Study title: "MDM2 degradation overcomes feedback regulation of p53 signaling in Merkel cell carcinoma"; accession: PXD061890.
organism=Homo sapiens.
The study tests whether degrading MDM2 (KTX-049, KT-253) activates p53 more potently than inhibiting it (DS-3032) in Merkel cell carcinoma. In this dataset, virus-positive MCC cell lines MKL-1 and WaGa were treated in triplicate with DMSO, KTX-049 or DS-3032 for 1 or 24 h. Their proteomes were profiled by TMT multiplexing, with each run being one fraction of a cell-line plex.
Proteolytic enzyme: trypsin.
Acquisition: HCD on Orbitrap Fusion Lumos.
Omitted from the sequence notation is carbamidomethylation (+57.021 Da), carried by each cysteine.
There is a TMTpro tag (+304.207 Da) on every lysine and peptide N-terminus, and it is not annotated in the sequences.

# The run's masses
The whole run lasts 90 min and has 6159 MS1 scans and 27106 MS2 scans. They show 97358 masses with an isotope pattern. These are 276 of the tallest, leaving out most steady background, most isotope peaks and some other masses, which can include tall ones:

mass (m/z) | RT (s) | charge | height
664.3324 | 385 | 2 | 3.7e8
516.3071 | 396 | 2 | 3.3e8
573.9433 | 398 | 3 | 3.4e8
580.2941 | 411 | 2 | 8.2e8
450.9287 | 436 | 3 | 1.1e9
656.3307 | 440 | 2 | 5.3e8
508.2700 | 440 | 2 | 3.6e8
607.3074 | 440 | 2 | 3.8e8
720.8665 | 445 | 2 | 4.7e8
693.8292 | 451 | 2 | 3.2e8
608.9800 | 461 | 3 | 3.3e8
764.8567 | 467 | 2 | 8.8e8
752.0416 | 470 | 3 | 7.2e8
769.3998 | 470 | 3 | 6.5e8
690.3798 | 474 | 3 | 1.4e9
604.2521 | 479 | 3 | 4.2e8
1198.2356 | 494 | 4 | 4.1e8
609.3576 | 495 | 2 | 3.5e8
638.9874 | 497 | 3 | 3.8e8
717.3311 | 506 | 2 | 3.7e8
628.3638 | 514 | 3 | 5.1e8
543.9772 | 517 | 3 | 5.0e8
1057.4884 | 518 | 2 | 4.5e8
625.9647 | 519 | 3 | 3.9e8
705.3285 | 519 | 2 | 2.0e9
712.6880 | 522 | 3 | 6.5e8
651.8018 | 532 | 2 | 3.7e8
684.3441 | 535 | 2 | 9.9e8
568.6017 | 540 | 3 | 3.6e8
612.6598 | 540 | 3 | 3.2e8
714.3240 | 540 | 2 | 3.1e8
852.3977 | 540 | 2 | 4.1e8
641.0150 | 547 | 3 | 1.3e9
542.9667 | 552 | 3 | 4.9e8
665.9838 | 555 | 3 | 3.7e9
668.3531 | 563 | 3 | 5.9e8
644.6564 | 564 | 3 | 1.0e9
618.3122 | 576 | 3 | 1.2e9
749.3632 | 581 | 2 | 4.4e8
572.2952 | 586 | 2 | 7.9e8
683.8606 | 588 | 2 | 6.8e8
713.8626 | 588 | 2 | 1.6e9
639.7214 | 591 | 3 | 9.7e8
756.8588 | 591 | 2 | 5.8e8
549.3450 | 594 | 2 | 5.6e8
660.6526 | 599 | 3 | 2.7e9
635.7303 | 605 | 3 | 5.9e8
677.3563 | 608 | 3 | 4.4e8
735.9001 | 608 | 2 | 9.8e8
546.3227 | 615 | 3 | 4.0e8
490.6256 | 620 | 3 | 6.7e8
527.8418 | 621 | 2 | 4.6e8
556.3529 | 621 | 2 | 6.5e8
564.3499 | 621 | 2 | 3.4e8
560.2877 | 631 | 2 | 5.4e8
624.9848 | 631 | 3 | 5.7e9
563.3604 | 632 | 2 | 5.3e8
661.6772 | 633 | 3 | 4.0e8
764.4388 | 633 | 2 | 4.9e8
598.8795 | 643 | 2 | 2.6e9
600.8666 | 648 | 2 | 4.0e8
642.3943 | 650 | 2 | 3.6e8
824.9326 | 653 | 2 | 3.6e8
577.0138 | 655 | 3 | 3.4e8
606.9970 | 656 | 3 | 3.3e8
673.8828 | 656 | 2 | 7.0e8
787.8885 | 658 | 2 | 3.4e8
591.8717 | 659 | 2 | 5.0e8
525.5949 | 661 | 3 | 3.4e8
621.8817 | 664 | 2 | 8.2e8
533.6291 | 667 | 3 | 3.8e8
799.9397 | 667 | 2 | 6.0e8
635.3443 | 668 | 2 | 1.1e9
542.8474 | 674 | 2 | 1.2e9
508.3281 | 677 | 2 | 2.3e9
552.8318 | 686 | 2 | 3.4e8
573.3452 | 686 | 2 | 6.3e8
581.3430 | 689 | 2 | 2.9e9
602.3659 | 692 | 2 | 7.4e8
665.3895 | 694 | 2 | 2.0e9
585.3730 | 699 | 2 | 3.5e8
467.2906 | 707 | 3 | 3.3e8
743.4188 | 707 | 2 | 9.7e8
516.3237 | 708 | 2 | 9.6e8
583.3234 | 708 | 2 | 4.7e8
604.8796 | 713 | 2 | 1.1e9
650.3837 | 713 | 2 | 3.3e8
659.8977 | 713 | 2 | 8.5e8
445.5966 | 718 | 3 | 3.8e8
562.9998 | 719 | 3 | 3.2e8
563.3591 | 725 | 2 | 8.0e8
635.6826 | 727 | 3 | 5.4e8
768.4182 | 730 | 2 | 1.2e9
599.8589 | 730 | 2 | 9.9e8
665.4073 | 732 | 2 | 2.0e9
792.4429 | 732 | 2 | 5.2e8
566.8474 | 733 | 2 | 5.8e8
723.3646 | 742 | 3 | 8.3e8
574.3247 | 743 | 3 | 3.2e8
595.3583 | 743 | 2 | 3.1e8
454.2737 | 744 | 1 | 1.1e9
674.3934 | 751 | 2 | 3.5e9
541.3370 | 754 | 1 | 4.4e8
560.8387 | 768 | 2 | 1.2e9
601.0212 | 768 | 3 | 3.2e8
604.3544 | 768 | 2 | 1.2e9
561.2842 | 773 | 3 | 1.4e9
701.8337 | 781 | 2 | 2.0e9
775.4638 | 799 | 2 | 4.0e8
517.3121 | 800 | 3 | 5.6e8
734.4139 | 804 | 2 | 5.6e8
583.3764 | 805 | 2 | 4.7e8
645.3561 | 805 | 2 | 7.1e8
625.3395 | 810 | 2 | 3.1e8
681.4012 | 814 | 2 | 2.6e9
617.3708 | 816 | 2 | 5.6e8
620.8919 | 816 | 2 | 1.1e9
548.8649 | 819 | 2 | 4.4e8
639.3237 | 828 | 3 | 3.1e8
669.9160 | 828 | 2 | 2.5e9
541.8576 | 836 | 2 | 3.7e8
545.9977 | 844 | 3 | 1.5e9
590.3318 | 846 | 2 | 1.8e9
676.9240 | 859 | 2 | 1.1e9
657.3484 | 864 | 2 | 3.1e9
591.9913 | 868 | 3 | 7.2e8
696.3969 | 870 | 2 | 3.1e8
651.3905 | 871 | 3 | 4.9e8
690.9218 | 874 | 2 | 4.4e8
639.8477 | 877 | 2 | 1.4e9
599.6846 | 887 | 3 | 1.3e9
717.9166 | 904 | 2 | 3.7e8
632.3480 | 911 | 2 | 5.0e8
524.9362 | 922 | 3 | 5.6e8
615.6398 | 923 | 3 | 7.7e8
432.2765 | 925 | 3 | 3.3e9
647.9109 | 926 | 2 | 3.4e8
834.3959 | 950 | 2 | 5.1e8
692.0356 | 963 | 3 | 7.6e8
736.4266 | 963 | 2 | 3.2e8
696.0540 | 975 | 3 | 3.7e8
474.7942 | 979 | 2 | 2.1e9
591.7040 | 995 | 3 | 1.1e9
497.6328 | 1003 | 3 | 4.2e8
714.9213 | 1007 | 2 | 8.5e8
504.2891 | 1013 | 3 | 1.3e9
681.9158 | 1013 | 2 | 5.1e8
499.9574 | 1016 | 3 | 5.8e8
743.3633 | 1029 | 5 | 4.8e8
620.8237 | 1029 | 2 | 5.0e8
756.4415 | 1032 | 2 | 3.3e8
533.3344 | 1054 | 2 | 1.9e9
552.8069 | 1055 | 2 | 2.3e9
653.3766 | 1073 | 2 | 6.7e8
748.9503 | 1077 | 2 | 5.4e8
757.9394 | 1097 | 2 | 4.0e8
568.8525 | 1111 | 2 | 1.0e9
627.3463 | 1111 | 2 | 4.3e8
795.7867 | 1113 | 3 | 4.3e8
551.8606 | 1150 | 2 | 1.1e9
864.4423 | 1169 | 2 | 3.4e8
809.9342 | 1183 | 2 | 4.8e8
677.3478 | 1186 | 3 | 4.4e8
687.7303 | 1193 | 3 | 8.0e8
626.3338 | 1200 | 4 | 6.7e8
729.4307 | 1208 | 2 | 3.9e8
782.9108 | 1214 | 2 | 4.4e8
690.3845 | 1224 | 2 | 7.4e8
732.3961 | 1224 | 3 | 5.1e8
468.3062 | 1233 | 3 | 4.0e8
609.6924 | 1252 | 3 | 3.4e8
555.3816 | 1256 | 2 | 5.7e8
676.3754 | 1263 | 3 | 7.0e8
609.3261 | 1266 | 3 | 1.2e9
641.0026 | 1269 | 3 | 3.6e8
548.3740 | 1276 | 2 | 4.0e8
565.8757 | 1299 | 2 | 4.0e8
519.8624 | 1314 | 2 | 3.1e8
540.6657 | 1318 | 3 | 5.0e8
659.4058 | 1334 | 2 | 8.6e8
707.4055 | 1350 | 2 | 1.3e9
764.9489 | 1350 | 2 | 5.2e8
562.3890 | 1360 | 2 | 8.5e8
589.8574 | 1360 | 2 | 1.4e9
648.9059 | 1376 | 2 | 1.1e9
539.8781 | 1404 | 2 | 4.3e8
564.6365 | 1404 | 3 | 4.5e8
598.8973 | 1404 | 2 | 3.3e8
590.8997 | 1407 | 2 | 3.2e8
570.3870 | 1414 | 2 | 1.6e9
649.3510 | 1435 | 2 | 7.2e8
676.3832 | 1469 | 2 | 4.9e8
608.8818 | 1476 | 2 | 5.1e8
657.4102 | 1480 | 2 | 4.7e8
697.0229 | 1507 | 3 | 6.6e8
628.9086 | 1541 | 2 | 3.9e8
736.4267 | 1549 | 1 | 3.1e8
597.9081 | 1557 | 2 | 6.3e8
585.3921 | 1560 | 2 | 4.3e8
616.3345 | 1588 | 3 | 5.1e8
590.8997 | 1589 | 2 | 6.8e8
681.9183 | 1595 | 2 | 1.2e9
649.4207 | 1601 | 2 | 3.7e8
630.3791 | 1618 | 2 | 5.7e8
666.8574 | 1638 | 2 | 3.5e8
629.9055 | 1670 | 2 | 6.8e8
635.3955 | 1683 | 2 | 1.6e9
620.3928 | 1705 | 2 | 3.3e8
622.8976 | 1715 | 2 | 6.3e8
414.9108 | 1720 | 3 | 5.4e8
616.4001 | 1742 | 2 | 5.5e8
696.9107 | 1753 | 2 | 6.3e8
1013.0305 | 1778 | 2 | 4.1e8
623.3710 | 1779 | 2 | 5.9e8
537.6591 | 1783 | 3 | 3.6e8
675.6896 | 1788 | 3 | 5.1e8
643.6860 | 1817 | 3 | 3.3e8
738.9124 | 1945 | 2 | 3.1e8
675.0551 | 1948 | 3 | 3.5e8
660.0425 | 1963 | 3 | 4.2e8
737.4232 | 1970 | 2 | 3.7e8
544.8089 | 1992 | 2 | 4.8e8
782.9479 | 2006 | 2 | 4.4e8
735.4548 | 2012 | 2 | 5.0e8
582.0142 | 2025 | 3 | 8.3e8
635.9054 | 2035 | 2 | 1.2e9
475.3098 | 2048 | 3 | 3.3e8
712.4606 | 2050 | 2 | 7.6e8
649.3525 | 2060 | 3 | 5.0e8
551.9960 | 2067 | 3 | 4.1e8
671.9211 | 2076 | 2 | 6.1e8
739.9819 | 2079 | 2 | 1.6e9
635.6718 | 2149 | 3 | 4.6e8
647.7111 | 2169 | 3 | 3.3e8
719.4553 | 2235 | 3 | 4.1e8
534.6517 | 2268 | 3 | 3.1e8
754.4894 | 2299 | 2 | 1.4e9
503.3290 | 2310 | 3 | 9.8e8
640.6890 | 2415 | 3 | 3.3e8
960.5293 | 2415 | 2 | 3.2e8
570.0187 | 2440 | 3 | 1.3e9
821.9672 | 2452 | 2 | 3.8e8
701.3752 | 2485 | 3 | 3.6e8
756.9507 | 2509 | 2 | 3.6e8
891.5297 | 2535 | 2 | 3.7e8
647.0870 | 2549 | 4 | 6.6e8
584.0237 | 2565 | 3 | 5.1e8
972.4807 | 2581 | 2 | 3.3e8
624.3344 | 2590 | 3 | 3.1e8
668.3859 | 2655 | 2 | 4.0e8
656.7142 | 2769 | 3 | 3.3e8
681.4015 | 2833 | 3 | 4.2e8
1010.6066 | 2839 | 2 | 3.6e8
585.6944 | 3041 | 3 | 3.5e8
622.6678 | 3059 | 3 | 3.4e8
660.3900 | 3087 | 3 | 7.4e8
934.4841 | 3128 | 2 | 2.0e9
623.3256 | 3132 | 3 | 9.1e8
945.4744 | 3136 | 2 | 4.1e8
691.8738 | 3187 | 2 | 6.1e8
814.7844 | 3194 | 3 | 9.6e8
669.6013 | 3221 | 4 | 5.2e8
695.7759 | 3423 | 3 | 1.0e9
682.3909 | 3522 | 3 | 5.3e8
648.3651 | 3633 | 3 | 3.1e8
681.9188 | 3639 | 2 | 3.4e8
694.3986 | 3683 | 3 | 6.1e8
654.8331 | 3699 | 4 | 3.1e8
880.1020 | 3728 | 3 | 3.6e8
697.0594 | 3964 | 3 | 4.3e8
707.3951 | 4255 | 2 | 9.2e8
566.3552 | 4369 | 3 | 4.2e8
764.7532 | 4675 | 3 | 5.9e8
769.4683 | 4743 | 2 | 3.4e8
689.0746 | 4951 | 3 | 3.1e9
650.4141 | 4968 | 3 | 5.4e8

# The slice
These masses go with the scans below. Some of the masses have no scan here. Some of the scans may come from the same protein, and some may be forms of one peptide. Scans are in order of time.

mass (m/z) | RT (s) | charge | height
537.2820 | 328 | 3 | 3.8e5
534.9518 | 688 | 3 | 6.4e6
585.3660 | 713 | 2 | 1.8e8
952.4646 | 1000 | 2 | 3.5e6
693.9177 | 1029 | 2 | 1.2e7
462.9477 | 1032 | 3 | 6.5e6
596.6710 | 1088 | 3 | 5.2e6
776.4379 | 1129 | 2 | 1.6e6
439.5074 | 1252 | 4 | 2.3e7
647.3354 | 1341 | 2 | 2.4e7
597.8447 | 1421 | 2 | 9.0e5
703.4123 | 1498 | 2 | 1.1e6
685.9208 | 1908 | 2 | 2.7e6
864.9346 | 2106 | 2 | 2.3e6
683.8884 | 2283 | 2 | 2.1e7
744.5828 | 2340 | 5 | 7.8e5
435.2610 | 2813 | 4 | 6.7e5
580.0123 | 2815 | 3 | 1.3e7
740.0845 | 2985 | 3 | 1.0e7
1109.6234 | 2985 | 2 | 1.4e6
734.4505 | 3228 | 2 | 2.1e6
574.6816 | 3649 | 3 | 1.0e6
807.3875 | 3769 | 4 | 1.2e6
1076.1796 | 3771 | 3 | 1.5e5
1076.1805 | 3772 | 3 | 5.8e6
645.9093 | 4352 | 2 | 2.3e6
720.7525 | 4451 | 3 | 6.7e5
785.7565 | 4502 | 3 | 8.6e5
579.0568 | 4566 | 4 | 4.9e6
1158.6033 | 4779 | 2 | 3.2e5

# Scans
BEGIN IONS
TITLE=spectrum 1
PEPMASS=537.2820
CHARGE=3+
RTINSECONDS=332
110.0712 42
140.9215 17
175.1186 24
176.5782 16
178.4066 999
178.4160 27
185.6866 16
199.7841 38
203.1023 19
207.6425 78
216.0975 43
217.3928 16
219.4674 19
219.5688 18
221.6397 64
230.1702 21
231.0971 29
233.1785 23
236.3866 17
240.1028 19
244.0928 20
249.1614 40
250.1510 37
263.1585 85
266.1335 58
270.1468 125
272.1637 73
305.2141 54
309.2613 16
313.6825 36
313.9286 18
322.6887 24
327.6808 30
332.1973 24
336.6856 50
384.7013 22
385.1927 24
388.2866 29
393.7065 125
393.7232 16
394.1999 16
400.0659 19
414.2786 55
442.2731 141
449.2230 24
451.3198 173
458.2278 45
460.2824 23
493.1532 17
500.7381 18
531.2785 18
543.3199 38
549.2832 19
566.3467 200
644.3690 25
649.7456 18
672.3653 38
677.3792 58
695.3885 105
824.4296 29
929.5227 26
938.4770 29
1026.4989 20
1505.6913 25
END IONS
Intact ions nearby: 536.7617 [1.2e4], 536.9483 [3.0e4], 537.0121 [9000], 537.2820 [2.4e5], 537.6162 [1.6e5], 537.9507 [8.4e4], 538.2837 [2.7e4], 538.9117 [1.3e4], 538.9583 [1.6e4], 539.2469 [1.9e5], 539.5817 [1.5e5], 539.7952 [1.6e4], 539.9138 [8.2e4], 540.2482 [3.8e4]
Potential peptides:
* HTENEEDK [99%]
Ion assignments: imm H (110.07); int TE-CO (203.10); int EN-CO (216.10); b1^2 (221.64); int TE (231.10); int EN (244.09); b2-H2O^2 (263.16); b2^2 (272.16); whole tag (305.21); b3-H2O^2 (327.68); b3^2 (336.69); b4-H2O^2 (384.70); b4-NH3^2 (385.19); b4^2 (393.71); a1 (414.28); b1 (442.27); b5-H2O^2 (449.22); y1 (451.32); b5^2 (458.23); parent-H2O^3 (531.28); b2 (543.32); y2 (566.35); a3 (644.37); b3 (672.37); y3-H2O (677.38); y3 (695.39); y4 (824.43); y5 (938.48)

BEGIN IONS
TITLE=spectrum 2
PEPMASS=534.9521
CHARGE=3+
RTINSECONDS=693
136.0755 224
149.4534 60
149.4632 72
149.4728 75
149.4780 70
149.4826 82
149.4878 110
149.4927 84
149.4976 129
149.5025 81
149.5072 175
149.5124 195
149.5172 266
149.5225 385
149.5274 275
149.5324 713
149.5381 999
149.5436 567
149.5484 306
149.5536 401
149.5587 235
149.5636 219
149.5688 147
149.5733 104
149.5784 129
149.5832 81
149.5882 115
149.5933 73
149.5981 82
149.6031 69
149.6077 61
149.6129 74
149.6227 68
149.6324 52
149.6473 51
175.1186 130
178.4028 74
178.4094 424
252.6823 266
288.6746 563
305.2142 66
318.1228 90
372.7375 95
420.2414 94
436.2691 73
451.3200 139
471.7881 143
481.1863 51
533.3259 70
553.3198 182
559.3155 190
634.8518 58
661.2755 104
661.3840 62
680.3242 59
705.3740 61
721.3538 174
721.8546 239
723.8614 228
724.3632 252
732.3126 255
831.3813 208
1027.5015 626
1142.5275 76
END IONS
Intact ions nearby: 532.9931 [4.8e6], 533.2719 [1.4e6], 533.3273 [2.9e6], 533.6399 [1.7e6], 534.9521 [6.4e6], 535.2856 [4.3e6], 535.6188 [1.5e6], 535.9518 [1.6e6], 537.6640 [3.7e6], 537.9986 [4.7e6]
Potential peptides:
* RDPVVAYYCR [99%]
Ion assignments: imm Y (136.08); y1 (175.12); b2^2 (288.67); whole tag (305.21); y2-NH3 (318.12); b5^2 (436.27); b6^2 (471.79); y3-NH3 (481.19); b7^2 (553.32); b2-NH3 (559.32); b8^2 (634.85); y4 (661.28); y5 (732.31); y6 (831.38); y8 (1027.50); y9 (1142.53)

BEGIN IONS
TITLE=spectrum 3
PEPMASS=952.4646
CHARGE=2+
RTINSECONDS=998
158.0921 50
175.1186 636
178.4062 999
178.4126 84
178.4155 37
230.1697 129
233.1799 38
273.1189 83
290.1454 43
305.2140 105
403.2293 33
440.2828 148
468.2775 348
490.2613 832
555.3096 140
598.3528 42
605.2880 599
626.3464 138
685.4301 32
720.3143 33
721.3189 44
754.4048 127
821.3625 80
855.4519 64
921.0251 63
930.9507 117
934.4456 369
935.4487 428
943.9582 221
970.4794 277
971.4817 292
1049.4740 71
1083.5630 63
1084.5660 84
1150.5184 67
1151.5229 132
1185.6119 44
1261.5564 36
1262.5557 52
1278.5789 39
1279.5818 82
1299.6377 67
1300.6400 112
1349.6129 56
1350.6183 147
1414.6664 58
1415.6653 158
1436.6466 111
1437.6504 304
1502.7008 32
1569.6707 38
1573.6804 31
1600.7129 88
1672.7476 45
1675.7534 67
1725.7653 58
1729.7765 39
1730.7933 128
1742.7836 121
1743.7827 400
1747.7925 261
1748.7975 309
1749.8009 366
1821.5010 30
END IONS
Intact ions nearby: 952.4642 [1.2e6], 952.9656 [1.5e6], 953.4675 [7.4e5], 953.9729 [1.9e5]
Potential peptides:
* YSAQTDITDDSLDR [99%]
Ion assignments: y1-NH3 (158.09); y1 (175.12); y2-NH3 (273.12); y2 (290.15); whole tag (305.21); y3 (403.23); a1 (440.28); b1 (468.28); y4 (490.26); b2 (555.31); a3 (598.35); y5 (605.29); b3 (626.35); y6 (720.31); b4 (754.40); y7 (821.36); b5 (855.45); y8 (934.45); y8+i (935.45); parent-NH3^2 (943.96); b6 (970.48); b6+i (971.48); y9 (1049.47); b7 (1083.56); b7+i (1084.57); y10 (1150.52); y11-NH3 (1261.56); y11-NH3+i (1262.56); y11 (1278.58); b9 (1299.64); y12 (1349.61); b10 (1414.67); y13 (1436.65)

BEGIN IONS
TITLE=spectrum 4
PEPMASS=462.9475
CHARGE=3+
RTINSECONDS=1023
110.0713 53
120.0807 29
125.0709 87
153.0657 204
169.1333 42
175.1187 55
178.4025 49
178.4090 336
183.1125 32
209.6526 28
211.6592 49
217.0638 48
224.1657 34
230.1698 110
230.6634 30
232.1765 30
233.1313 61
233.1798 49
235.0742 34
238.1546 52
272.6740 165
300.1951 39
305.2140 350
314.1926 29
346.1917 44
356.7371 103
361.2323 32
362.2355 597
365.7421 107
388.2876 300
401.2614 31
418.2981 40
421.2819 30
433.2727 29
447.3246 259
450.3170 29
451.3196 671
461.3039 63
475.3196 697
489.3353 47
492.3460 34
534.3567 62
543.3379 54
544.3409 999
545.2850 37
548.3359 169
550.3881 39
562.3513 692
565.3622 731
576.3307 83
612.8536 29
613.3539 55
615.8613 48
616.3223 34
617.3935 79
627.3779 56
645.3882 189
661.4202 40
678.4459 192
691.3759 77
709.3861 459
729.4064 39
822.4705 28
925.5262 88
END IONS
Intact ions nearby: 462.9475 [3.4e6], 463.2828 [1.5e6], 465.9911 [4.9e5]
Potential peptides:
* GISM[+15.9949]LNK [99%]
Ion assignments: int SM[+15.9949]-H2O (217.06); int SM[+15.9949] (235.07); whole tag (305.21); b1 (362.24); a2 (447.32); y1 (451.32); b2 (475.32); a3 (534.36); b3-H2O (544.34); y2-NH3 (548.34); b3 (562.35); y2 (565.36); b4-CH4SO (645.39); y3-NH3 (661.42); y3 (678.45); b4-H2O (691.38); b4 (709.39); b5 (822.47)

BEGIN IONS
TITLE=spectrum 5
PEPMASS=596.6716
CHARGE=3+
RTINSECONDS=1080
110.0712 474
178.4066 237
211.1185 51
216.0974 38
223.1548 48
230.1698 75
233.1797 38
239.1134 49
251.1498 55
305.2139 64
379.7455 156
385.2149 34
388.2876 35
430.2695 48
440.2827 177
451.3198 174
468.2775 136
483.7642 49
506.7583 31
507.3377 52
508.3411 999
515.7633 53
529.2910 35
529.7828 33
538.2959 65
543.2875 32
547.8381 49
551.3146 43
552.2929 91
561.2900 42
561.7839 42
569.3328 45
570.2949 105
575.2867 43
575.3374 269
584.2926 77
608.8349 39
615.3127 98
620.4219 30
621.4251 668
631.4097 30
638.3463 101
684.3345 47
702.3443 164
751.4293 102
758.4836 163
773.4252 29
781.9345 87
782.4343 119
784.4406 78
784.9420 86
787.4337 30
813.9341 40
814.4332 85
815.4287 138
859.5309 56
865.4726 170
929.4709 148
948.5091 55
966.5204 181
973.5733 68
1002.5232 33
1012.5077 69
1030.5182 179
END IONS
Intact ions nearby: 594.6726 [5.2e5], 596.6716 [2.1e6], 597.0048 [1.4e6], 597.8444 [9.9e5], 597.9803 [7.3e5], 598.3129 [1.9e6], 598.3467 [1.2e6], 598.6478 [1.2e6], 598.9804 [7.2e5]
Potential peptides:
* YM[+15.9949]SINTHLGK [99%]
Ion assignments: imm H (110.07); int TH-CO (211.12); int NT (216.10); int HL-CO (223.15); int TH (239.11); int HL (251.15); whole tag (305.21); y4^2 (379.75); y5^2 (430.27); a1 (440.28); y1 (451.32); b1 (468.28); y2 (508.34); b2-CH4SO (551.31); b7-H2O^2 (575.29); parent-CH4SO^3 (575.34); b7^2 (584.29); b2 (615.31); y3 (621.43); b3-CH4SO (638.35); b3-H2O (684.33); b3 (702.34); b4-CH4SO (751.43); y4 (758.48); a4 (787.43); b4 (815.43); y5 (859.53); b5-CH4SO (865.47); b5 (929.47); b6-CH4SO (966.52); y6 (973.57); a6 (1002.52); b6-H2O (1012.51); b6 (1030.52)

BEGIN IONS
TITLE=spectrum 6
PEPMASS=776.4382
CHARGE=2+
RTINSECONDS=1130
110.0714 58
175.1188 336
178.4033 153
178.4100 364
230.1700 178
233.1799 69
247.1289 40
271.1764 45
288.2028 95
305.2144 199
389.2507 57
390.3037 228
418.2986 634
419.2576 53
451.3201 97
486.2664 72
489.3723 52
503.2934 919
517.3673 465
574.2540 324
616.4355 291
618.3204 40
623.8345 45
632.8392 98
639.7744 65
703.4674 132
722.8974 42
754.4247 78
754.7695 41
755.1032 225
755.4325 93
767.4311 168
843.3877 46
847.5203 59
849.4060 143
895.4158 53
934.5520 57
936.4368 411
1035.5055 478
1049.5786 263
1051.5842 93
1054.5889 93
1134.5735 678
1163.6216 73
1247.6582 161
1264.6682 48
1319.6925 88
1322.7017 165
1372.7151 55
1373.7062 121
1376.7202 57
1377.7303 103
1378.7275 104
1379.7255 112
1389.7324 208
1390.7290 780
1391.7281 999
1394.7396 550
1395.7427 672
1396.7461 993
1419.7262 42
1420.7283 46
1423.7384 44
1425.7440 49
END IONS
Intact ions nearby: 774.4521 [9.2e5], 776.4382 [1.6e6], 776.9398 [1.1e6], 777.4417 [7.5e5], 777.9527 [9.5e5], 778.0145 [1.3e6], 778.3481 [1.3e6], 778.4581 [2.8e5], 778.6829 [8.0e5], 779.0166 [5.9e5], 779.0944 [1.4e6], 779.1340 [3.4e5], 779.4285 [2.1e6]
Potential peptides:
* LVVSGSSDNTIR [99%]
Ion assignments: y1 (175.12); y2-NH3 (271.18); y2 (288.20); whole tag (305.21); y3 (389.25); a1 (390.30); b1 (418.30); y4-NH3 (486.27); a2 (489.37); y4 (503.29); b2 (517.37); b3 (616.44); y5 (618.32); b4 (703.47); parent-H2O^2 (767.43); b6 (847.52); y8 (849.41); b7 (934.55); y9 (936.44); y10 (1035.51); b8 (1049.58); y11 (1134.57); b9 (1163.62); b10 (1264.67)

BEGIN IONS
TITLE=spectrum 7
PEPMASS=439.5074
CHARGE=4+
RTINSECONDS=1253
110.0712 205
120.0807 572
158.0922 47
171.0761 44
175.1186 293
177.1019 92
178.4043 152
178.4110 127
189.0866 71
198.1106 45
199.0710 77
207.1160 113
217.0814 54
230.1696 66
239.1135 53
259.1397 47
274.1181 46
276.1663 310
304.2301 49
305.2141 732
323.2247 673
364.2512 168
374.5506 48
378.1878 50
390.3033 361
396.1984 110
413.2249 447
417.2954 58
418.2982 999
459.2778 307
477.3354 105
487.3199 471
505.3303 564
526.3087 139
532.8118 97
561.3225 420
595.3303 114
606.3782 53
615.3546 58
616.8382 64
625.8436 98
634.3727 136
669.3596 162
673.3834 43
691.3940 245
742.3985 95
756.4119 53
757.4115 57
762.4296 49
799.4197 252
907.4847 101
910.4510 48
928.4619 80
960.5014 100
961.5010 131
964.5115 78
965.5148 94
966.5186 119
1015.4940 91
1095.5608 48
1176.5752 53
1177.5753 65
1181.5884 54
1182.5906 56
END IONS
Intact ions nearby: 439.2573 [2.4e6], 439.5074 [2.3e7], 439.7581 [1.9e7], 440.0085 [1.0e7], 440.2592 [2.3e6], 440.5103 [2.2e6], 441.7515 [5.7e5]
Potential peptides: no reliable match

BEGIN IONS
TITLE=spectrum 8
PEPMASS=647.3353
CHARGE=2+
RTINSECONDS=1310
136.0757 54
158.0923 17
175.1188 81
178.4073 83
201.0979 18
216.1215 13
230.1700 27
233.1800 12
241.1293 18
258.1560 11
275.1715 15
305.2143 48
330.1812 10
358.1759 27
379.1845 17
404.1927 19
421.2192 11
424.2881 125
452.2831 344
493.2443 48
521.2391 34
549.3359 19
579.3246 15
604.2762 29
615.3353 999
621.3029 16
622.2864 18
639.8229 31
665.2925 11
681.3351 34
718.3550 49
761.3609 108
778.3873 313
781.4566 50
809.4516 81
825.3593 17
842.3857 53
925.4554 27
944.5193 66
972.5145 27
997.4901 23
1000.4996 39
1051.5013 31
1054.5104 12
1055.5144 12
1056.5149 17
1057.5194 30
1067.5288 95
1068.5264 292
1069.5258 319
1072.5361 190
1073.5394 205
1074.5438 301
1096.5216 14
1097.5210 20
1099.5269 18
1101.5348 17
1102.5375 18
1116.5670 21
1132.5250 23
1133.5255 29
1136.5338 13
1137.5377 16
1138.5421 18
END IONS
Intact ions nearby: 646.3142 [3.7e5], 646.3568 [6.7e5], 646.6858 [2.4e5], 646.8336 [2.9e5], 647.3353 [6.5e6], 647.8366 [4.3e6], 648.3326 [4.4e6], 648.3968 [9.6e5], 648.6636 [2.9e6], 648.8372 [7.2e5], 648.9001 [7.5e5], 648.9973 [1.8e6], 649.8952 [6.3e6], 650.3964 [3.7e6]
Potential peptides:
* FPPYYM[+15.9949]R [98%]
Ion assignments: imm Y (136.08); y1-NH3 (158.09); y1 (175.12); y2-CH4SO (258.16); whole tag (305.21); y3-CH4SO (421.22); a1 (424.29); b1 (452.28); b2 (549.34); parent-CH4SO^2 (615.34); y5-CH4SO (681.34); y6-CH4SO (778.39); a4 (781.46); b4 (809.45); y6-NH3 (825.36); y6 (842.39); a5 (944.52); b5 (972.51); b6-H2O (1101.53); b6-H2O+i (1102.54)

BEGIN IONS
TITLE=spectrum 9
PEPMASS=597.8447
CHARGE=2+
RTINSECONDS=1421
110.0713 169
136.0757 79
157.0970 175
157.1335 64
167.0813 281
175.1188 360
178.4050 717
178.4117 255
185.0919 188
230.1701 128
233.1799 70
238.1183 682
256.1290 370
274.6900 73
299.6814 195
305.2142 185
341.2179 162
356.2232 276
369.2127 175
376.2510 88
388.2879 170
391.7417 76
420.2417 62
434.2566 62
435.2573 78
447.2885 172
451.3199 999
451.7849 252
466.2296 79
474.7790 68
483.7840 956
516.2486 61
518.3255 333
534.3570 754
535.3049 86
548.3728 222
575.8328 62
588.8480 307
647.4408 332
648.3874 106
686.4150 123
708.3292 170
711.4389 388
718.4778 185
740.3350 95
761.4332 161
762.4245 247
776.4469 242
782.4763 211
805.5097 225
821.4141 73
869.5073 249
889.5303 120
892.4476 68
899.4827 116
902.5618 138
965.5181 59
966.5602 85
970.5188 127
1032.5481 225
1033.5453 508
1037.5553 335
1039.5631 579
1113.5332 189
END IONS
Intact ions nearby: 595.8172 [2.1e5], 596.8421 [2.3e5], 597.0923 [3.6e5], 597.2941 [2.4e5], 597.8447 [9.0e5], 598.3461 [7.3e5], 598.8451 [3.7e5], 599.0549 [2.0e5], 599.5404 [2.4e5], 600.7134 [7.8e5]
Potential peptides:
* ETLQLMR [80%]
Ion assignments: y1 (175.12); whole tag (305.21); b1 (434.26); b2 (535.30); b3 (648.39); y6 (761.43); b4 (776.45); b5 (889.53)

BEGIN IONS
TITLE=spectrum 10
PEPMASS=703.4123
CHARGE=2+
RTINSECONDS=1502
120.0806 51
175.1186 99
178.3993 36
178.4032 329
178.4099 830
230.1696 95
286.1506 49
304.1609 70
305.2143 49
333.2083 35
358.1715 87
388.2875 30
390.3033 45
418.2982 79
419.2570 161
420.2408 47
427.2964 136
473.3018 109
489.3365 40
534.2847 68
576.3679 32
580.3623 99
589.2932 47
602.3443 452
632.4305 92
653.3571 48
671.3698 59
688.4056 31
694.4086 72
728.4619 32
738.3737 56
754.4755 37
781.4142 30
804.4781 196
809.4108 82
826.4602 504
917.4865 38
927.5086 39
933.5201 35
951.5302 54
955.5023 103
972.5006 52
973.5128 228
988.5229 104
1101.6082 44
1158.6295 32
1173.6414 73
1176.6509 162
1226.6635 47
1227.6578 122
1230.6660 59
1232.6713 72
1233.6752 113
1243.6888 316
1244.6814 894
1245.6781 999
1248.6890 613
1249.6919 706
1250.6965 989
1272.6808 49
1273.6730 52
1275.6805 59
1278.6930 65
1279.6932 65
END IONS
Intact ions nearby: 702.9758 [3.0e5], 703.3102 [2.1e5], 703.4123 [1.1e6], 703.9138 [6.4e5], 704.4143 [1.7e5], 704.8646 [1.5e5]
Potential peptides:
* LSASYEK [80%]
* LASSYEK [5%]
These differ by one swap of neighbours.
Ion assignments for the first candidate: whole tag (305.21); a1 (390.30); b1 (418.30); b3 (576.37); y2 (580.36); parent-H2O^2 (694.41); b5 (826.46); a6 (927.51); b6 (955.50); y6 (988.52)

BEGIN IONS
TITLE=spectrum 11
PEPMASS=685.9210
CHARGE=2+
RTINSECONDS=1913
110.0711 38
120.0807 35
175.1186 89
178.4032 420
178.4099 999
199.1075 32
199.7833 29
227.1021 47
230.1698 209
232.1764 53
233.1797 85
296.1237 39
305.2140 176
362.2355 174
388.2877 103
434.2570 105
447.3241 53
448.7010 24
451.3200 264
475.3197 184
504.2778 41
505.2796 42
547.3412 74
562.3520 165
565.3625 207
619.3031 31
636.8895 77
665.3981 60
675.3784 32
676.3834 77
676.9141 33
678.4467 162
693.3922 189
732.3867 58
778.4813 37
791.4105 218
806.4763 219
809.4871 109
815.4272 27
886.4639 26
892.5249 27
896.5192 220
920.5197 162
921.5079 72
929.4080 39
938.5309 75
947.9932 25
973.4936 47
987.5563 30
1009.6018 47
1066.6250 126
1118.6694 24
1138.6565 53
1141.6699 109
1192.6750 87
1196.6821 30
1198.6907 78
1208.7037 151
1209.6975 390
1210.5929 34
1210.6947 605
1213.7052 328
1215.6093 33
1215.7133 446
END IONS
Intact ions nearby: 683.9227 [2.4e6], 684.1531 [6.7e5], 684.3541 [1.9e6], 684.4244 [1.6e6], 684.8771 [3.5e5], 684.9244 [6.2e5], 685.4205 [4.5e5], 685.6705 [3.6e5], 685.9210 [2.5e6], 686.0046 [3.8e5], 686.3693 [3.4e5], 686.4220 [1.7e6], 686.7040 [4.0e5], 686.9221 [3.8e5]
Compared with scan 4, this peptide measures about 15.99 Da lighter. The peaks in common include that scan's b1, b2, b3, y1, y2 and y3. Moved by the same mass: that scan's b4 to 693.39, b5 to 806.48.
Potential peptides:
* GISMLNK [99%]
Ion assignments: whole tag (305.21); b1 (362.24); a2 (447.32); y1 (451.32); b2 (475.32); b3 (562.35); y2 (565.36); a4 (665.40); b4-H2O (675.38); parent-H2O^2 (676.91); y3 (678.45); b4 (693.39); a5 (778.48); b5 (806.48); y4 (809.49); a6 (892.52); y5 (896.52); b6 (920.52); y6 (1009.60)

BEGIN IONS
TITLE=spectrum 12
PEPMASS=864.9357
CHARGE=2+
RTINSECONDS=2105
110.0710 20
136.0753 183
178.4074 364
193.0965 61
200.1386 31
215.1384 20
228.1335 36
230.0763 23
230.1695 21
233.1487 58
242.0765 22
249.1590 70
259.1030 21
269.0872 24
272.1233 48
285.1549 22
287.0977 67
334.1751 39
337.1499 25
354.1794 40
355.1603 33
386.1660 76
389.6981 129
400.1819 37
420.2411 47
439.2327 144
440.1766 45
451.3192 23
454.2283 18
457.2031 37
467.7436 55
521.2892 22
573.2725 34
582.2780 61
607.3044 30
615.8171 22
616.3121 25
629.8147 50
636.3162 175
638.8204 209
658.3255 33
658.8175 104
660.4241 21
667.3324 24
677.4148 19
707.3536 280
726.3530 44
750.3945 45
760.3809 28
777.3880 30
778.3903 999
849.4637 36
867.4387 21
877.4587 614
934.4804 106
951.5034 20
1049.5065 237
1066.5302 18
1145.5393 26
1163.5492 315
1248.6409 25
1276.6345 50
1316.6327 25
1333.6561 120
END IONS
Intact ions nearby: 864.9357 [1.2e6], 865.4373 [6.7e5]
Potential peptides:
* DTDAAVGDNIGYIT [99%]
Ion assignments: imm Y (136.08); int NI-CO (200.14); y2-H2O (215.14); int NI (228.13); int DN (230.08); y2 (233.15); int VGD (272.12); int NIG (285.15); int GDN (287.10); int IGY (334.18); int VGDN (386.17); int GDNI (400.18); b1 (420.24); b2 (521.29); b3 (636.32); b4 (707.35); a5 (750.39); b5-H2O (760.38); b5 (778.39); a6 (849.46); b6 (877.46); b7 (934.48); b8 (1049.51); b9-H2O (1145.54); b9 (1163.55); a10 (1248.64); b10 (1276.63); b11-NH3 (1316.63); b11 (1333.66)

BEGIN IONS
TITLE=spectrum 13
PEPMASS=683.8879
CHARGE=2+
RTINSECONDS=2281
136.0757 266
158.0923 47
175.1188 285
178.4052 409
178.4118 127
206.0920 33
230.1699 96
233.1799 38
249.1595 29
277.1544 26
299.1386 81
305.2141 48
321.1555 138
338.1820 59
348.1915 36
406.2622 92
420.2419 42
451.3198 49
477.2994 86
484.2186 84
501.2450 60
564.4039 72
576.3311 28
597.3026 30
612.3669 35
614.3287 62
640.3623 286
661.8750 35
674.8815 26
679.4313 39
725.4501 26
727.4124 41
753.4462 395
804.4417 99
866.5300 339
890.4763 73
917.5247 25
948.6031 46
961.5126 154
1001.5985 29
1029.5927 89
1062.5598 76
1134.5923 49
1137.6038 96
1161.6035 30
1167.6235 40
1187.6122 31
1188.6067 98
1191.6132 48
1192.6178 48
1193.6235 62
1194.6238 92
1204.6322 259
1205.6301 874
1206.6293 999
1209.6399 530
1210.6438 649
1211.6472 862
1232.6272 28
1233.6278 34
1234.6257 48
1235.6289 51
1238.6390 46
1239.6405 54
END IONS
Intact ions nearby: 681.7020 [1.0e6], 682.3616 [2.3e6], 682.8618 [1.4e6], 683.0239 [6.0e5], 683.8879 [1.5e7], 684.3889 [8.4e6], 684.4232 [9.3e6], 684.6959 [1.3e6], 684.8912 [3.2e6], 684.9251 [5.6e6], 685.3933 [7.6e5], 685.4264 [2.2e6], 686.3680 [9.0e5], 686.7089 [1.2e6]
Potential peptides:
* TAYLLYYR [99%]
Ion assignments: imm Y (136.08); y1-NH3 (158.09); y1 (175.12); whole tag (305.21); y2-NH3 (321.16); y2 (338.18); int AYL (348.19); b1 (406.26); b2 (477.30); y3-NH3 (484.22); y3 (501.25); y4-NH3 (597.30); a3 (612.37); y4 (614.33); b3 (640.36); parent-H2O^2 (674.88); a4 (725.45); y5 (727.41); b4 (753.45); b5 (866.53); y6 (890.48); y7 (961.51); a6 (1001.60); b6 (1029.59)
Probable co-eluting peptide: DGVLDLK (2+, m/z 684.42): y1 (451.32); y2 (564.40); b3 (576.33); y3 (679.43); b5 (804.44); b6 (917.52); y6 (948.60)

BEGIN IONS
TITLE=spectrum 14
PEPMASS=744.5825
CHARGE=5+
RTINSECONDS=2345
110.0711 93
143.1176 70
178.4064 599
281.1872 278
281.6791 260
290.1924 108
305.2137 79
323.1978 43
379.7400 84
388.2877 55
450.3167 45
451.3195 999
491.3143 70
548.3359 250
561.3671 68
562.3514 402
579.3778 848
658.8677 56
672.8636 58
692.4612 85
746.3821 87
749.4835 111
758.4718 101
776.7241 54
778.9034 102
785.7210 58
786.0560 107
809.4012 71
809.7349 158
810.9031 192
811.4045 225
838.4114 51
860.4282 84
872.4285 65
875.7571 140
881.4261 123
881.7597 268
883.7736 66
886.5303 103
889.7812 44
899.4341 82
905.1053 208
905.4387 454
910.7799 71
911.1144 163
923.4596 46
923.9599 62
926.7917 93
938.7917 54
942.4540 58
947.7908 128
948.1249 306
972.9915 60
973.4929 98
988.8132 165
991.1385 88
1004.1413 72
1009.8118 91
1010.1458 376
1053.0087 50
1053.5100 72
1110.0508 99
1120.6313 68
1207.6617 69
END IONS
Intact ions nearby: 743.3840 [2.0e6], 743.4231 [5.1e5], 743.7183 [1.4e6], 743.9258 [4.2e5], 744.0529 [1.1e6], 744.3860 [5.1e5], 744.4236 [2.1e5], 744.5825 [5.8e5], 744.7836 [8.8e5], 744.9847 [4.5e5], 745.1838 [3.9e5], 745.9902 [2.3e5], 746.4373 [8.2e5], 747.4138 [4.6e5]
Potential peptides:
* SVGPLQYASHM[+15.9949]EPQVCLHASEAQEGLQK [99%]
Ion assignments: imm H (110.07); y2-NH3^2 (281.68); y2^2 (290.19); whole tag (305.21); y1 (451.32); b2 (491.31); b3 (548.34); y2-H2O (561.37); y2-NH3 (562.35); y2 (579.38); b10^2 (672.86); y3 (692.46); b11^2 (746.38); y4 (749.48); b5 (758.47); b18^3 (785.72); b18^3+i (786.06); b19^3 (809.40); b19^3+i (809.73); b12^2 (810.90); b12^2+i (811.40); b20^3 (838.41); b21^3 (881.43); b21^3+i (881.76); b6 (886.53); b22^3 (905.11); b22^3+i (905.44); b14^2 (923.46); b14^2+i (923.96); b23^3 (947.79); b23^3+i (948.12); b15^2 (972.99); b15^2+i (973.49); b25^3 (1009.81); b16^2 (1053.01); b16^2+i (1053.51); b8 (1120.63); b9 (1207.66)

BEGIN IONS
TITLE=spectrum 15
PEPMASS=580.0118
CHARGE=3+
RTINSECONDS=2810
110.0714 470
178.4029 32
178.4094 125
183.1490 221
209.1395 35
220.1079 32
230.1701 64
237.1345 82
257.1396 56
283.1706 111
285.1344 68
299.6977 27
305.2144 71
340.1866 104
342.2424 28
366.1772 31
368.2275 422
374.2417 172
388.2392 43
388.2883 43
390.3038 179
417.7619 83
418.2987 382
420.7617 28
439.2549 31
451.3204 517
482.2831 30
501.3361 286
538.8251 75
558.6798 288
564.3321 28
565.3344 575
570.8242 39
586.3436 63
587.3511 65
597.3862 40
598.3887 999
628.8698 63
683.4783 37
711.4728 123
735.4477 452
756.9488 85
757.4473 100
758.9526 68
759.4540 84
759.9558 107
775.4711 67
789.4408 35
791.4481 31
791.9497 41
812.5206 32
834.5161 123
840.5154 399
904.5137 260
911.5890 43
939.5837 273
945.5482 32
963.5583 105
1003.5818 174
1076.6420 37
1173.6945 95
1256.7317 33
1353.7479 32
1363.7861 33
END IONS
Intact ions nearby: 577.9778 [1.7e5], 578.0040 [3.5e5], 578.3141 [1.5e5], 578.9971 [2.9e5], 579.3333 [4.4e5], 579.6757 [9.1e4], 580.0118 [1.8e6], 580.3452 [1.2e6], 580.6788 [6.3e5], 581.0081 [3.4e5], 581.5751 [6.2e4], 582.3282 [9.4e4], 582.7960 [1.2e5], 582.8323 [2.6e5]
Potential peptides:
* IM[+15.9949]PIEVHFK [99%]
Ion assignments: imm H (110.07); int VH-CO (209.14); int VH (237.13); int HF-CO (257.14); int HF (285.13); y2^2 (299.70); whole tag (305.21); int PIE (340.19); int EVH (366.18); y3^2 (368.23); a1 (390.30); y4^2 (417.76); b1 (418.30); int PIEV (439.25); y1 (451.32); y5^2 (482.28); b2-CH4SO (501.34); y6^2 (538.83); parent-CH4SO^3 (558.68); b2 (565.33); b7^2 (570.82); y7^2 (587.35); y2 (598.39); b4-CH4SO (711.47); y3 (735.45); b4 (775.47); y4 (834.52); b5-CH4SO (840.52); b5 (904.51); b6-CH4SO (939.58); y5-H2O (945.55); y5 (963.56); b6 (1003.58); y6 (1076.64); y7 (1173.69); y8-CH4SO (1256.73)

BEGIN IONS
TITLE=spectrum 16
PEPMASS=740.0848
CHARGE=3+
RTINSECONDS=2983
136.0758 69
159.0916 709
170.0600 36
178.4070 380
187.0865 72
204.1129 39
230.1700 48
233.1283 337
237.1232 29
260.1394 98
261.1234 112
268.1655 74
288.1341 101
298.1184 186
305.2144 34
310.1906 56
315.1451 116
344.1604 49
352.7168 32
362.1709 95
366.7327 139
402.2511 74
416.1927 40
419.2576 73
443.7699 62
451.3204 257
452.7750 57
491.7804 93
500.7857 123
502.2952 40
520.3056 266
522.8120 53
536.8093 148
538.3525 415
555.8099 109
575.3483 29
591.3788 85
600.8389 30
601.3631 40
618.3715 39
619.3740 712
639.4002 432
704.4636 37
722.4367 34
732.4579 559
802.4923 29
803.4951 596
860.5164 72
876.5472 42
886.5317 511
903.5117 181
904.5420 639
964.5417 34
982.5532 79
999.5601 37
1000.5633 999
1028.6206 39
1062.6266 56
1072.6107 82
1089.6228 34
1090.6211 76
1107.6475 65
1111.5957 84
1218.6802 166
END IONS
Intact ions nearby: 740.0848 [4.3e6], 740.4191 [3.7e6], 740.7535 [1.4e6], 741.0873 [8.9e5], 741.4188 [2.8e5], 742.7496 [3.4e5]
Potential peptides:
* NTVLATWQPYTTSK [99%]
Ion assignments: imm Y (136.08); imm W (159.09); int PY-CO (233.13); int TW-CO (260.14); int PY (261.12); int TW (288.13); whole tag (305.21); int WQ (315.15); int PYT-H2O (344.16); int PYT (362.17); int TWQ (416.19); b1 (419.26); y1 (451.32); y6-H2O^2 (491.78); y6^2 (500.79); b2-H2O (502.30); b2 (520.31); y2 (538.35); y7-H2O^2 (555.81); a3 (591.38); b3-H2O (601.36); b3 (619.37); y3 (639.40); a4 (704.46); y4-H2O (722.44); b4 (732.46); b5 (803.50); a6 (876.55); b6-H2O (886.53); y5 (903.51); b6 (904.54); y6-H2O (982.55); y6 (1000.56); a7 (1062.63); b7-H2O (1072.61); b7 (1090.62); y7-NH3 (1111.60); b8 (1218.68)

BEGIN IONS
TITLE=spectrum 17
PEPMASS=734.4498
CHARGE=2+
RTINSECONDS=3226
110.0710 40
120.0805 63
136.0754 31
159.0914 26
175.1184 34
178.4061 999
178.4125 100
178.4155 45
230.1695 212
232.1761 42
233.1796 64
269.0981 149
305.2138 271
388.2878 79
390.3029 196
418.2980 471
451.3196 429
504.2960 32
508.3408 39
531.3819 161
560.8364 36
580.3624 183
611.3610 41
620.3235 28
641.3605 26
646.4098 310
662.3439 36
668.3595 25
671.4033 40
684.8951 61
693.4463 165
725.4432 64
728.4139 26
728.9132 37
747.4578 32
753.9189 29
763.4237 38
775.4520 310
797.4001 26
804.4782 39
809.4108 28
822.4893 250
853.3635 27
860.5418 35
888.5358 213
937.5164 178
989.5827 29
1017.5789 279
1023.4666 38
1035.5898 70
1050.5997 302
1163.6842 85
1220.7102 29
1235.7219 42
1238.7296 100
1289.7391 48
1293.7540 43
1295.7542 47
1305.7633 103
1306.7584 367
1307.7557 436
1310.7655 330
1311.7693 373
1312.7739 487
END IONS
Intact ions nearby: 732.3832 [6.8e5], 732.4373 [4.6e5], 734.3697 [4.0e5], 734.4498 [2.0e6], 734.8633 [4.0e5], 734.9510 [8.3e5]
Potential peptides:
* LLDEIEK [65%]
* LLDELEK [30%]
The I/L forms fit the peaks equally well.
Ion assignments for the first candidate: whole tag (305.21); a1 (390.30); b1 (418.30); y1 (451.32); b2 (531.38); y2 (580.36); b3 (646.41); y3 (693.45); parent-H2O^2 (725.44); a4 (747.46); b4 (775.45); y4-H2O (804.48); y4 (822.49); a5 (860.54); b5 (888.54); y5 (937.52); a6 (989.58); b6 (1017.58); y6 (1050.60)

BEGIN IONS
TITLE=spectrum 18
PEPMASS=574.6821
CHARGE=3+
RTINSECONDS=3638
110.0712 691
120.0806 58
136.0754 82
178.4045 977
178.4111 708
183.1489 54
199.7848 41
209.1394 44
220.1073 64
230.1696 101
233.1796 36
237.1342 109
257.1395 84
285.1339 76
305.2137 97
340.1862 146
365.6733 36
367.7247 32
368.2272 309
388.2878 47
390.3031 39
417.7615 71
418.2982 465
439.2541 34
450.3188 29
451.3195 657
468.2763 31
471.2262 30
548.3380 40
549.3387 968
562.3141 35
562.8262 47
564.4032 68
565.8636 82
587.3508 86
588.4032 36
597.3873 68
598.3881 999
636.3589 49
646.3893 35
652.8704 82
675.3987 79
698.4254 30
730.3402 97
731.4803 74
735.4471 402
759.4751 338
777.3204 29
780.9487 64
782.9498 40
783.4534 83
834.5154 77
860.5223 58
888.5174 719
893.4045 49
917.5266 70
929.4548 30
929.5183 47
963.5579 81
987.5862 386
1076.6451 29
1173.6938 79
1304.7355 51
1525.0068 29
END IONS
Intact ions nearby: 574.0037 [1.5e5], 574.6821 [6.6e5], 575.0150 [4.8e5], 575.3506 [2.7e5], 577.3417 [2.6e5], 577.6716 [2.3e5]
Against scan 15, the neutral mass is about 15.99 Da lighter. The peaks in common include that scan's y3, y3^2, y4, y4^2, y5, y6, y7 and y7^2. Moved by the same mass, divided by the ion's charge: scan 15's b2 to 549.34, b4 to 759.48, b5 to 888.52, b6 to 987.59, b7^2 to 562.83.
Potential peptides:
* IMPIEVHFK [99%]
Ion assignments: imm H (110.07); imm F (120.08); int VH-CO (209.14); int VH (237.13); int HF-CO (257.14); int HF (285.13); whole tag (305.21); int PIE (340.19); y3^2 (368.23); a1 (390.30); y4^2 (417.76); b1 (418.30); int PIEV (439.25); y1 (451.32); int MPIE (471.23); b2 (549.34); b7^2 (562.83); y7^2 (587.35); y2 (598.39); b8^2 (636.36); b3 (646.39); y8^2 (652.87); a4 (731.48); y3 (735.45); b4 (759.48); y4 (834.52); a5 (860.52); b5 (888.52); y5 (963.56); b6 (987.59); y6 (1076.65); y7 (1173.69); y8 (1304.74)

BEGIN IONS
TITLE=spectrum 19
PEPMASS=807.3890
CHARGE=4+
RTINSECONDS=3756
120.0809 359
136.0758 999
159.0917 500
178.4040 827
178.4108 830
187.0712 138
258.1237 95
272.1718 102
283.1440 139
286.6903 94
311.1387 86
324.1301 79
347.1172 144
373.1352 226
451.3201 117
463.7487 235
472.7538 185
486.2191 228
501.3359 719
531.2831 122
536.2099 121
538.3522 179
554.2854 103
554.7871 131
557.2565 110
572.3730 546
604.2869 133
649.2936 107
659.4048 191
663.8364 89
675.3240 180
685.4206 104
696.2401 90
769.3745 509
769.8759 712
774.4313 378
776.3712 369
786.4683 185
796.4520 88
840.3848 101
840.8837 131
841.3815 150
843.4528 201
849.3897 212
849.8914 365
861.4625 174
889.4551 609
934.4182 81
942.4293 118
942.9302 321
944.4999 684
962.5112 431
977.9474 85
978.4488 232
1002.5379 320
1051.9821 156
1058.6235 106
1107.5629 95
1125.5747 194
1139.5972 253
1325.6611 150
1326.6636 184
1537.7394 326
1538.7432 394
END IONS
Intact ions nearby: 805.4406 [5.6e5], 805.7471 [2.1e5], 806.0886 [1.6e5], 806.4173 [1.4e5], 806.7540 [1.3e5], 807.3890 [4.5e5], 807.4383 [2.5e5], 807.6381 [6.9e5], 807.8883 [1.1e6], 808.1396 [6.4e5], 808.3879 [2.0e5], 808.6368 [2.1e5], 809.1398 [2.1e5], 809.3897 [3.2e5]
Potential peptides:
* PVASDSTYFAWCPDGEHILTATCAPR [99%]
Ion assignments: imm F (120.08); imm Y (136.08); imm W (159.09); int GE (187.07); int AW (258.12); y2 (272.17); int YF-CO (283.14); int YF (311.14); int GEH (324.13); int WC (347.12); b2 (501.34); int PDGEH (536.21); b3 (572.37); y5 (604.29); int PDGEHI (649.29); b4 (659.40); y6 (675.32); y14^2 (769.37); y14^2+i (769.88); b5 (774.43); y7 (776.37); y15-H2O^2 (840.38); y15-NH3^2 (840.88); y15-NH3^2+i (841.38); b6-H2O (843.45); y15^2 (849.39); y15^2+i (849.89); b6 (861.46); y8 (889.46); y16^2 (942.43); b7-H2O (944.50); b7 (962.51); y17^2 (977.95); y9 (1002.54); b8-H2O (1107.56); b8 (1125.57); y10 (1139.60); y12 (1325.66); y12+i (1326.66); y14 (1537.74); y14+i (1538.74)

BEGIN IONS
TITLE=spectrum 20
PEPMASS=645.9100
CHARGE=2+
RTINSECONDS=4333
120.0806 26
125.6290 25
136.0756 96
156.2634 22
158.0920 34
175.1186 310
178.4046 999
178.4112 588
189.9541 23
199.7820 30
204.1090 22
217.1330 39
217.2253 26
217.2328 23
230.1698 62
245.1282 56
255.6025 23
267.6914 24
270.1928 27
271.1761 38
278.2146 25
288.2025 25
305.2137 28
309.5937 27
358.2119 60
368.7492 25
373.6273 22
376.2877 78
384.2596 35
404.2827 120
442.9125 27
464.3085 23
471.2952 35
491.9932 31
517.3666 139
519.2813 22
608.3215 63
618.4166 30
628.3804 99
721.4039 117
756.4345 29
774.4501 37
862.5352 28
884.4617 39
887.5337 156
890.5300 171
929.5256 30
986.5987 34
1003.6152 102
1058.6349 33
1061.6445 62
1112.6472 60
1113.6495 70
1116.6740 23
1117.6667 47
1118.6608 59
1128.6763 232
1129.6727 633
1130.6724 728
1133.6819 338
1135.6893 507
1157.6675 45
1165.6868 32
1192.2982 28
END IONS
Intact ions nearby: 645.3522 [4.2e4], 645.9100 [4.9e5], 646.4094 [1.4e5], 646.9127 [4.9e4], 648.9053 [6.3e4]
Potential peptides:
* VLEPFLLR [98%]
Ion assignments: imm F (120.08); y1-NH3 (158.09); y1 (175.12); y2-H2O (270.19); y2-NH3 (271.18); y2 (288.20); whole tag (305.21); int PFL (358.21); a1 (376.29); y3-NH3 (384.26); b1 (404.28); int PFLL (471.30); b2 (517.37); a3 (618.42); y5-NH3 (628.38); y6-H2O (756.43); y6 (774.45); a5 (862.54); y7 (887.53); b5 (890.53); b6 (1003.62)

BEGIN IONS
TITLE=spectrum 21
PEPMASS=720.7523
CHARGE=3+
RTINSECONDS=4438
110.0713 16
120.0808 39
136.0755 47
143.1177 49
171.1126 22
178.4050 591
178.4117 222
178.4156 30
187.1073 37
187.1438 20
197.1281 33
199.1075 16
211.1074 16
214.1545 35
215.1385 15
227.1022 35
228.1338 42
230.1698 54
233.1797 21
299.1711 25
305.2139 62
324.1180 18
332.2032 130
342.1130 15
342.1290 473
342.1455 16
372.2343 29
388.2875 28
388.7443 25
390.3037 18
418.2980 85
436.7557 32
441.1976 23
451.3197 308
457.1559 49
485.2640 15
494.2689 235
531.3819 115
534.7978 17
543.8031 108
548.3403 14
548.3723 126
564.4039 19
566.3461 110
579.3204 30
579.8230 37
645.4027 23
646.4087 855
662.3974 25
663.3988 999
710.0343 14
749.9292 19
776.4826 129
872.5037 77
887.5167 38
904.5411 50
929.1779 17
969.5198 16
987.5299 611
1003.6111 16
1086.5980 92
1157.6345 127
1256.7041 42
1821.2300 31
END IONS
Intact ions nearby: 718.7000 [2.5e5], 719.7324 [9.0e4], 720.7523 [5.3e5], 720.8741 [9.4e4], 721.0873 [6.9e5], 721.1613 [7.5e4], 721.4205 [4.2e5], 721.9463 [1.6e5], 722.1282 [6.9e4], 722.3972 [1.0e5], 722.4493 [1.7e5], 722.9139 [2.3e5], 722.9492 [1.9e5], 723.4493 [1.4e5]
Potential peptides:
* LLDPEDVAVQLPDK [99%]
Ion assignments: int VA-CO (143.12); int VA (171.11); int PE-CO (199.11); int PE (227.10); int VQ (228.13); int AVQ (299.17); whole tag (305.21); int DPE-H2O (324.12); y3^2 (332.20); int DPE (342.13); y4^2 (388.74); a1 (390.30); b1 (418.30); int PEDV (441.20); y1 (451.32); int DPED (457.16); b2 (531.38); y2-H2O (548.34); y2 (566.35); b3 (646.41); y3 (663.40); y4 (776.48); b5 (872.50); y5-NH3 (887.52); y5 (904.54); b6-H2O (969.52); b6 (987.53); y6 (1003.61); b7 (1086.60); b8 (1157.63); b9 (1256.70)

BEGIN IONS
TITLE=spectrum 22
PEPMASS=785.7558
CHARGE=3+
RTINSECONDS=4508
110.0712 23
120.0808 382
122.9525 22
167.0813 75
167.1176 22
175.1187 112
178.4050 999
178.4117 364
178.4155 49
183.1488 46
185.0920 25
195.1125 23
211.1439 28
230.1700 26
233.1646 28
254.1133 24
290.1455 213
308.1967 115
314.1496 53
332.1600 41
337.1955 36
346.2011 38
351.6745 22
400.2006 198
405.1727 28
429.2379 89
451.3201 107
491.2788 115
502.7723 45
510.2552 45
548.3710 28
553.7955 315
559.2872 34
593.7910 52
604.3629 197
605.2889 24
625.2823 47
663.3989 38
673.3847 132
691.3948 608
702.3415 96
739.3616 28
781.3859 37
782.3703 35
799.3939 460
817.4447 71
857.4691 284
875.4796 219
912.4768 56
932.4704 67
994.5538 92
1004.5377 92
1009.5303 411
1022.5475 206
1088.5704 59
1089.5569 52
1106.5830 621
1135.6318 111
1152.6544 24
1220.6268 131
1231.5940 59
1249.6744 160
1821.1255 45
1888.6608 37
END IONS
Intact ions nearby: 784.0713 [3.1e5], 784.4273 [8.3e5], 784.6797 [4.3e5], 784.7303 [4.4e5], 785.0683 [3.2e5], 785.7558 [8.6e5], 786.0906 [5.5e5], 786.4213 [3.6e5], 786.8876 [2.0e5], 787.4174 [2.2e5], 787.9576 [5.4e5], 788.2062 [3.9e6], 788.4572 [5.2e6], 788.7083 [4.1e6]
Potential peptides:
* GELSPSFLNPPLPPSIDDR [99%]
Ion assignments: imm F (120.08); int SP-H2O (167.08); int PP-CO (167.12); y1 (175.12); int PL-CO (183.15); int SP (185.09); int PP (195.11); int PL (211.14); y2 (290.15); int PPL (308.20); int PSF-H2O (314.15); int PSF (332.16); y6^2 (351.67); y7^2 (400.20); y3 (405.17); b2 (491.28); int PPSID (510.26); y10^2 (553.80); int PSFLN (559.29); b3 (604.36); y5 (605.29); int PPSIDD (625.28); a4 (663.40); b4-H2O (673.38); b4 (691.39); y6 (702.34); y7-H2O (781.39); y7-NH3 (782.37); y7 (799.39); b6-H2O (857.47); b6 (875.48); y8 (912.48); a7 (994.55); b7-H2O (1004.54); y9 (1009.53); b7 (1022.55); y10-H2O (1088.57); y10-NH3 (1089.56); y10 (1106.58); b8 (1135.63); y11 (1220.63); b9 (1249.67)

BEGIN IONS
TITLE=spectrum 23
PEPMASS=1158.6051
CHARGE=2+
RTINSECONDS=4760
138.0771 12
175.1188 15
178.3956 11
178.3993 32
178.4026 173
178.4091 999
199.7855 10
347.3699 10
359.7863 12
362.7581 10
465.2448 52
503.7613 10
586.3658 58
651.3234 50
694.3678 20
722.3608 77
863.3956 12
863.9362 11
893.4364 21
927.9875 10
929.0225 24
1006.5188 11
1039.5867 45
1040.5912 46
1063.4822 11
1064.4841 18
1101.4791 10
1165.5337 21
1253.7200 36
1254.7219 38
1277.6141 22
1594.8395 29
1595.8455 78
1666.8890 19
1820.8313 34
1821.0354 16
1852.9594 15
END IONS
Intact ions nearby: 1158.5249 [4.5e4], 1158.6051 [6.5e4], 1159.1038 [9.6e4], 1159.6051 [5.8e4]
Potential peptides:
* CWAPEDTIPLQDLVAAGR [90%]
Ion assignments: y1 (175.12); b1 (465.24); y6 (586.37); b2 (651.32); a3 (694.37); b3 (722.36); y10 (1039.59); y10+i (1040.59); b6 (1063.48); y12 (1253.72); y12+i (1254.72); b8 (1277.61); y15 (1594.84)

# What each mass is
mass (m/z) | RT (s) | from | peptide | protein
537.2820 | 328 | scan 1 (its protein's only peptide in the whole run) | HTENEEDK | COASY (rests on one peptide)
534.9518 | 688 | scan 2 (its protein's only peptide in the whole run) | RDPVVAYYCR | VTA1 (rests on one peptide)
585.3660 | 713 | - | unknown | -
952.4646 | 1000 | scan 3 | YSAQTDITDDSLDR | MAP1A
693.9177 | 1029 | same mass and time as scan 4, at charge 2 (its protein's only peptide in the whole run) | GISM[+15.9949]LNK | ITIH3 (rests on one peptide)
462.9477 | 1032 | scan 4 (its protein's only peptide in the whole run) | GISM[+15.9949]LNK | ITIH3 (rests on one peptide)
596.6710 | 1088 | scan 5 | YM[+15.9949]SINTHLGK | CSNK1G2 (or a close relative)
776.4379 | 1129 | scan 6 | LVVSGSSDNTIR | BTRC (or a close relative)
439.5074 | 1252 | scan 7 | unknown | -
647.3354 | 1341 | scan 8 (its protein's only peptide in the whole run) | FPPYYM[+15.9949]R | YBX1 (rests on one peptide)
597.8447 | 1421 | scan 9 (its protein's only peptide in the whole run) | ETLQLMR (uncertain) | WHAMMP3 (or a close relative), if the peptide is right (rests on one peptide)
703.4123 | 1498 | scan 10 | LSASYEK (uncertain) | BTRC, if the peptide is right
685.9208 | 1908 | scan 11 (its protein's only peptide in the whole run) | GISMLNK | ITIH3 (rests on one peptide)
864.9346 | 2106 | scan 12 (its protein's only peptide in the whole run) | DTDAAVGDNIGYIT | ARPC2 (rests on one peptide)
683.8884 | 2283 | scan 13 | TAYLLYYR | USP10
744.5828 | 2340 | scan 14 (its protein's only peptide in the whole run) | SVGPLQYASHM[+15.9949]EPQVCLHASEAQEGLQK | VMA22 (rests on one peptide)
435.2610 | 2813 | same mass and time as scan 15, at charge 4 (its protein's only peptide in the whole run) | IM[+15.9949]PIEVHFK | MLLT1 (rests on one peptide)
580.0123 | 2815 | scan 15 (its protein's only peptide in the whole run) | IM[+15.9949]PIEVHFK | MLLT1 (rests on one peptide)
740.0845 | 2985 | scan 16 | NTVLATWQPYTTSK | EIF2A
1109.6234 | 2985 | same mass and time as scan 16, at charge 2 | NTVLATWQPYTTSK | EIF2A
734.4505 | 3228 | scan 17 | LLDEIEK (I or L uncertain) | UTRN (or a close relative)
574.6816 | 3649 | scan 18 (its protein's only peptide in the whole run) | IMPIEVHFK | MLLT1 (rests on one peptide)
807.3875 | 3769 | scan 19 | PVASDSTYFAWCPDGEHILTATCAPR | EIF2A
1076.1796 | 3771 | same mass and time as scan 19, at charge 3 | PVASDSTYFAWCPDGEHILTATCAPR | EIF2A
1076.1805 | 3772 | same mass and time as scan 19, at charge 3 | PVASDSTYFAWCPDGEHILTATCAPR | EIF2A
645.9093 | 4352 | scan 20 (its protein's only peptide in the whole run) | VLEPFLLR | CHD2 (rests on one peptide)
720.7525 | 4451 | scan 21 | LLDPEDVAVQLPDK | UTRN
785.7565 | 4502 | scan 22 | GELSPSFLNPPLPPSIDDR | MAP1A
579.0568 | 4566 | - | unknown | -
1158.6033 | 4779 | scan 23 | CWAPEDTIPLQDLVAAGR | TSEN34

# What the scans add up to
- Scans 3 and 22: 2 peptides of Microtubule-associated protein 1A (MAP1A, P78559). These scans cover residues 1273-1286 and 2446-2464 of its 2803 residues.
- Scans 16 and 19: 2 peptides of Eukaryotic translation initiation factor 2A (EIF2A, Q9BY44). These scans cover residues 87-100 and 355-380 of its 585 residues.
- Scans 17 and 21: 2 peptides of Utrophin (UTRN, P46939). These scans cover residues 227-240 and 1674-1680 of its 3433 residues. 1 of the peptides could also come from a close relative.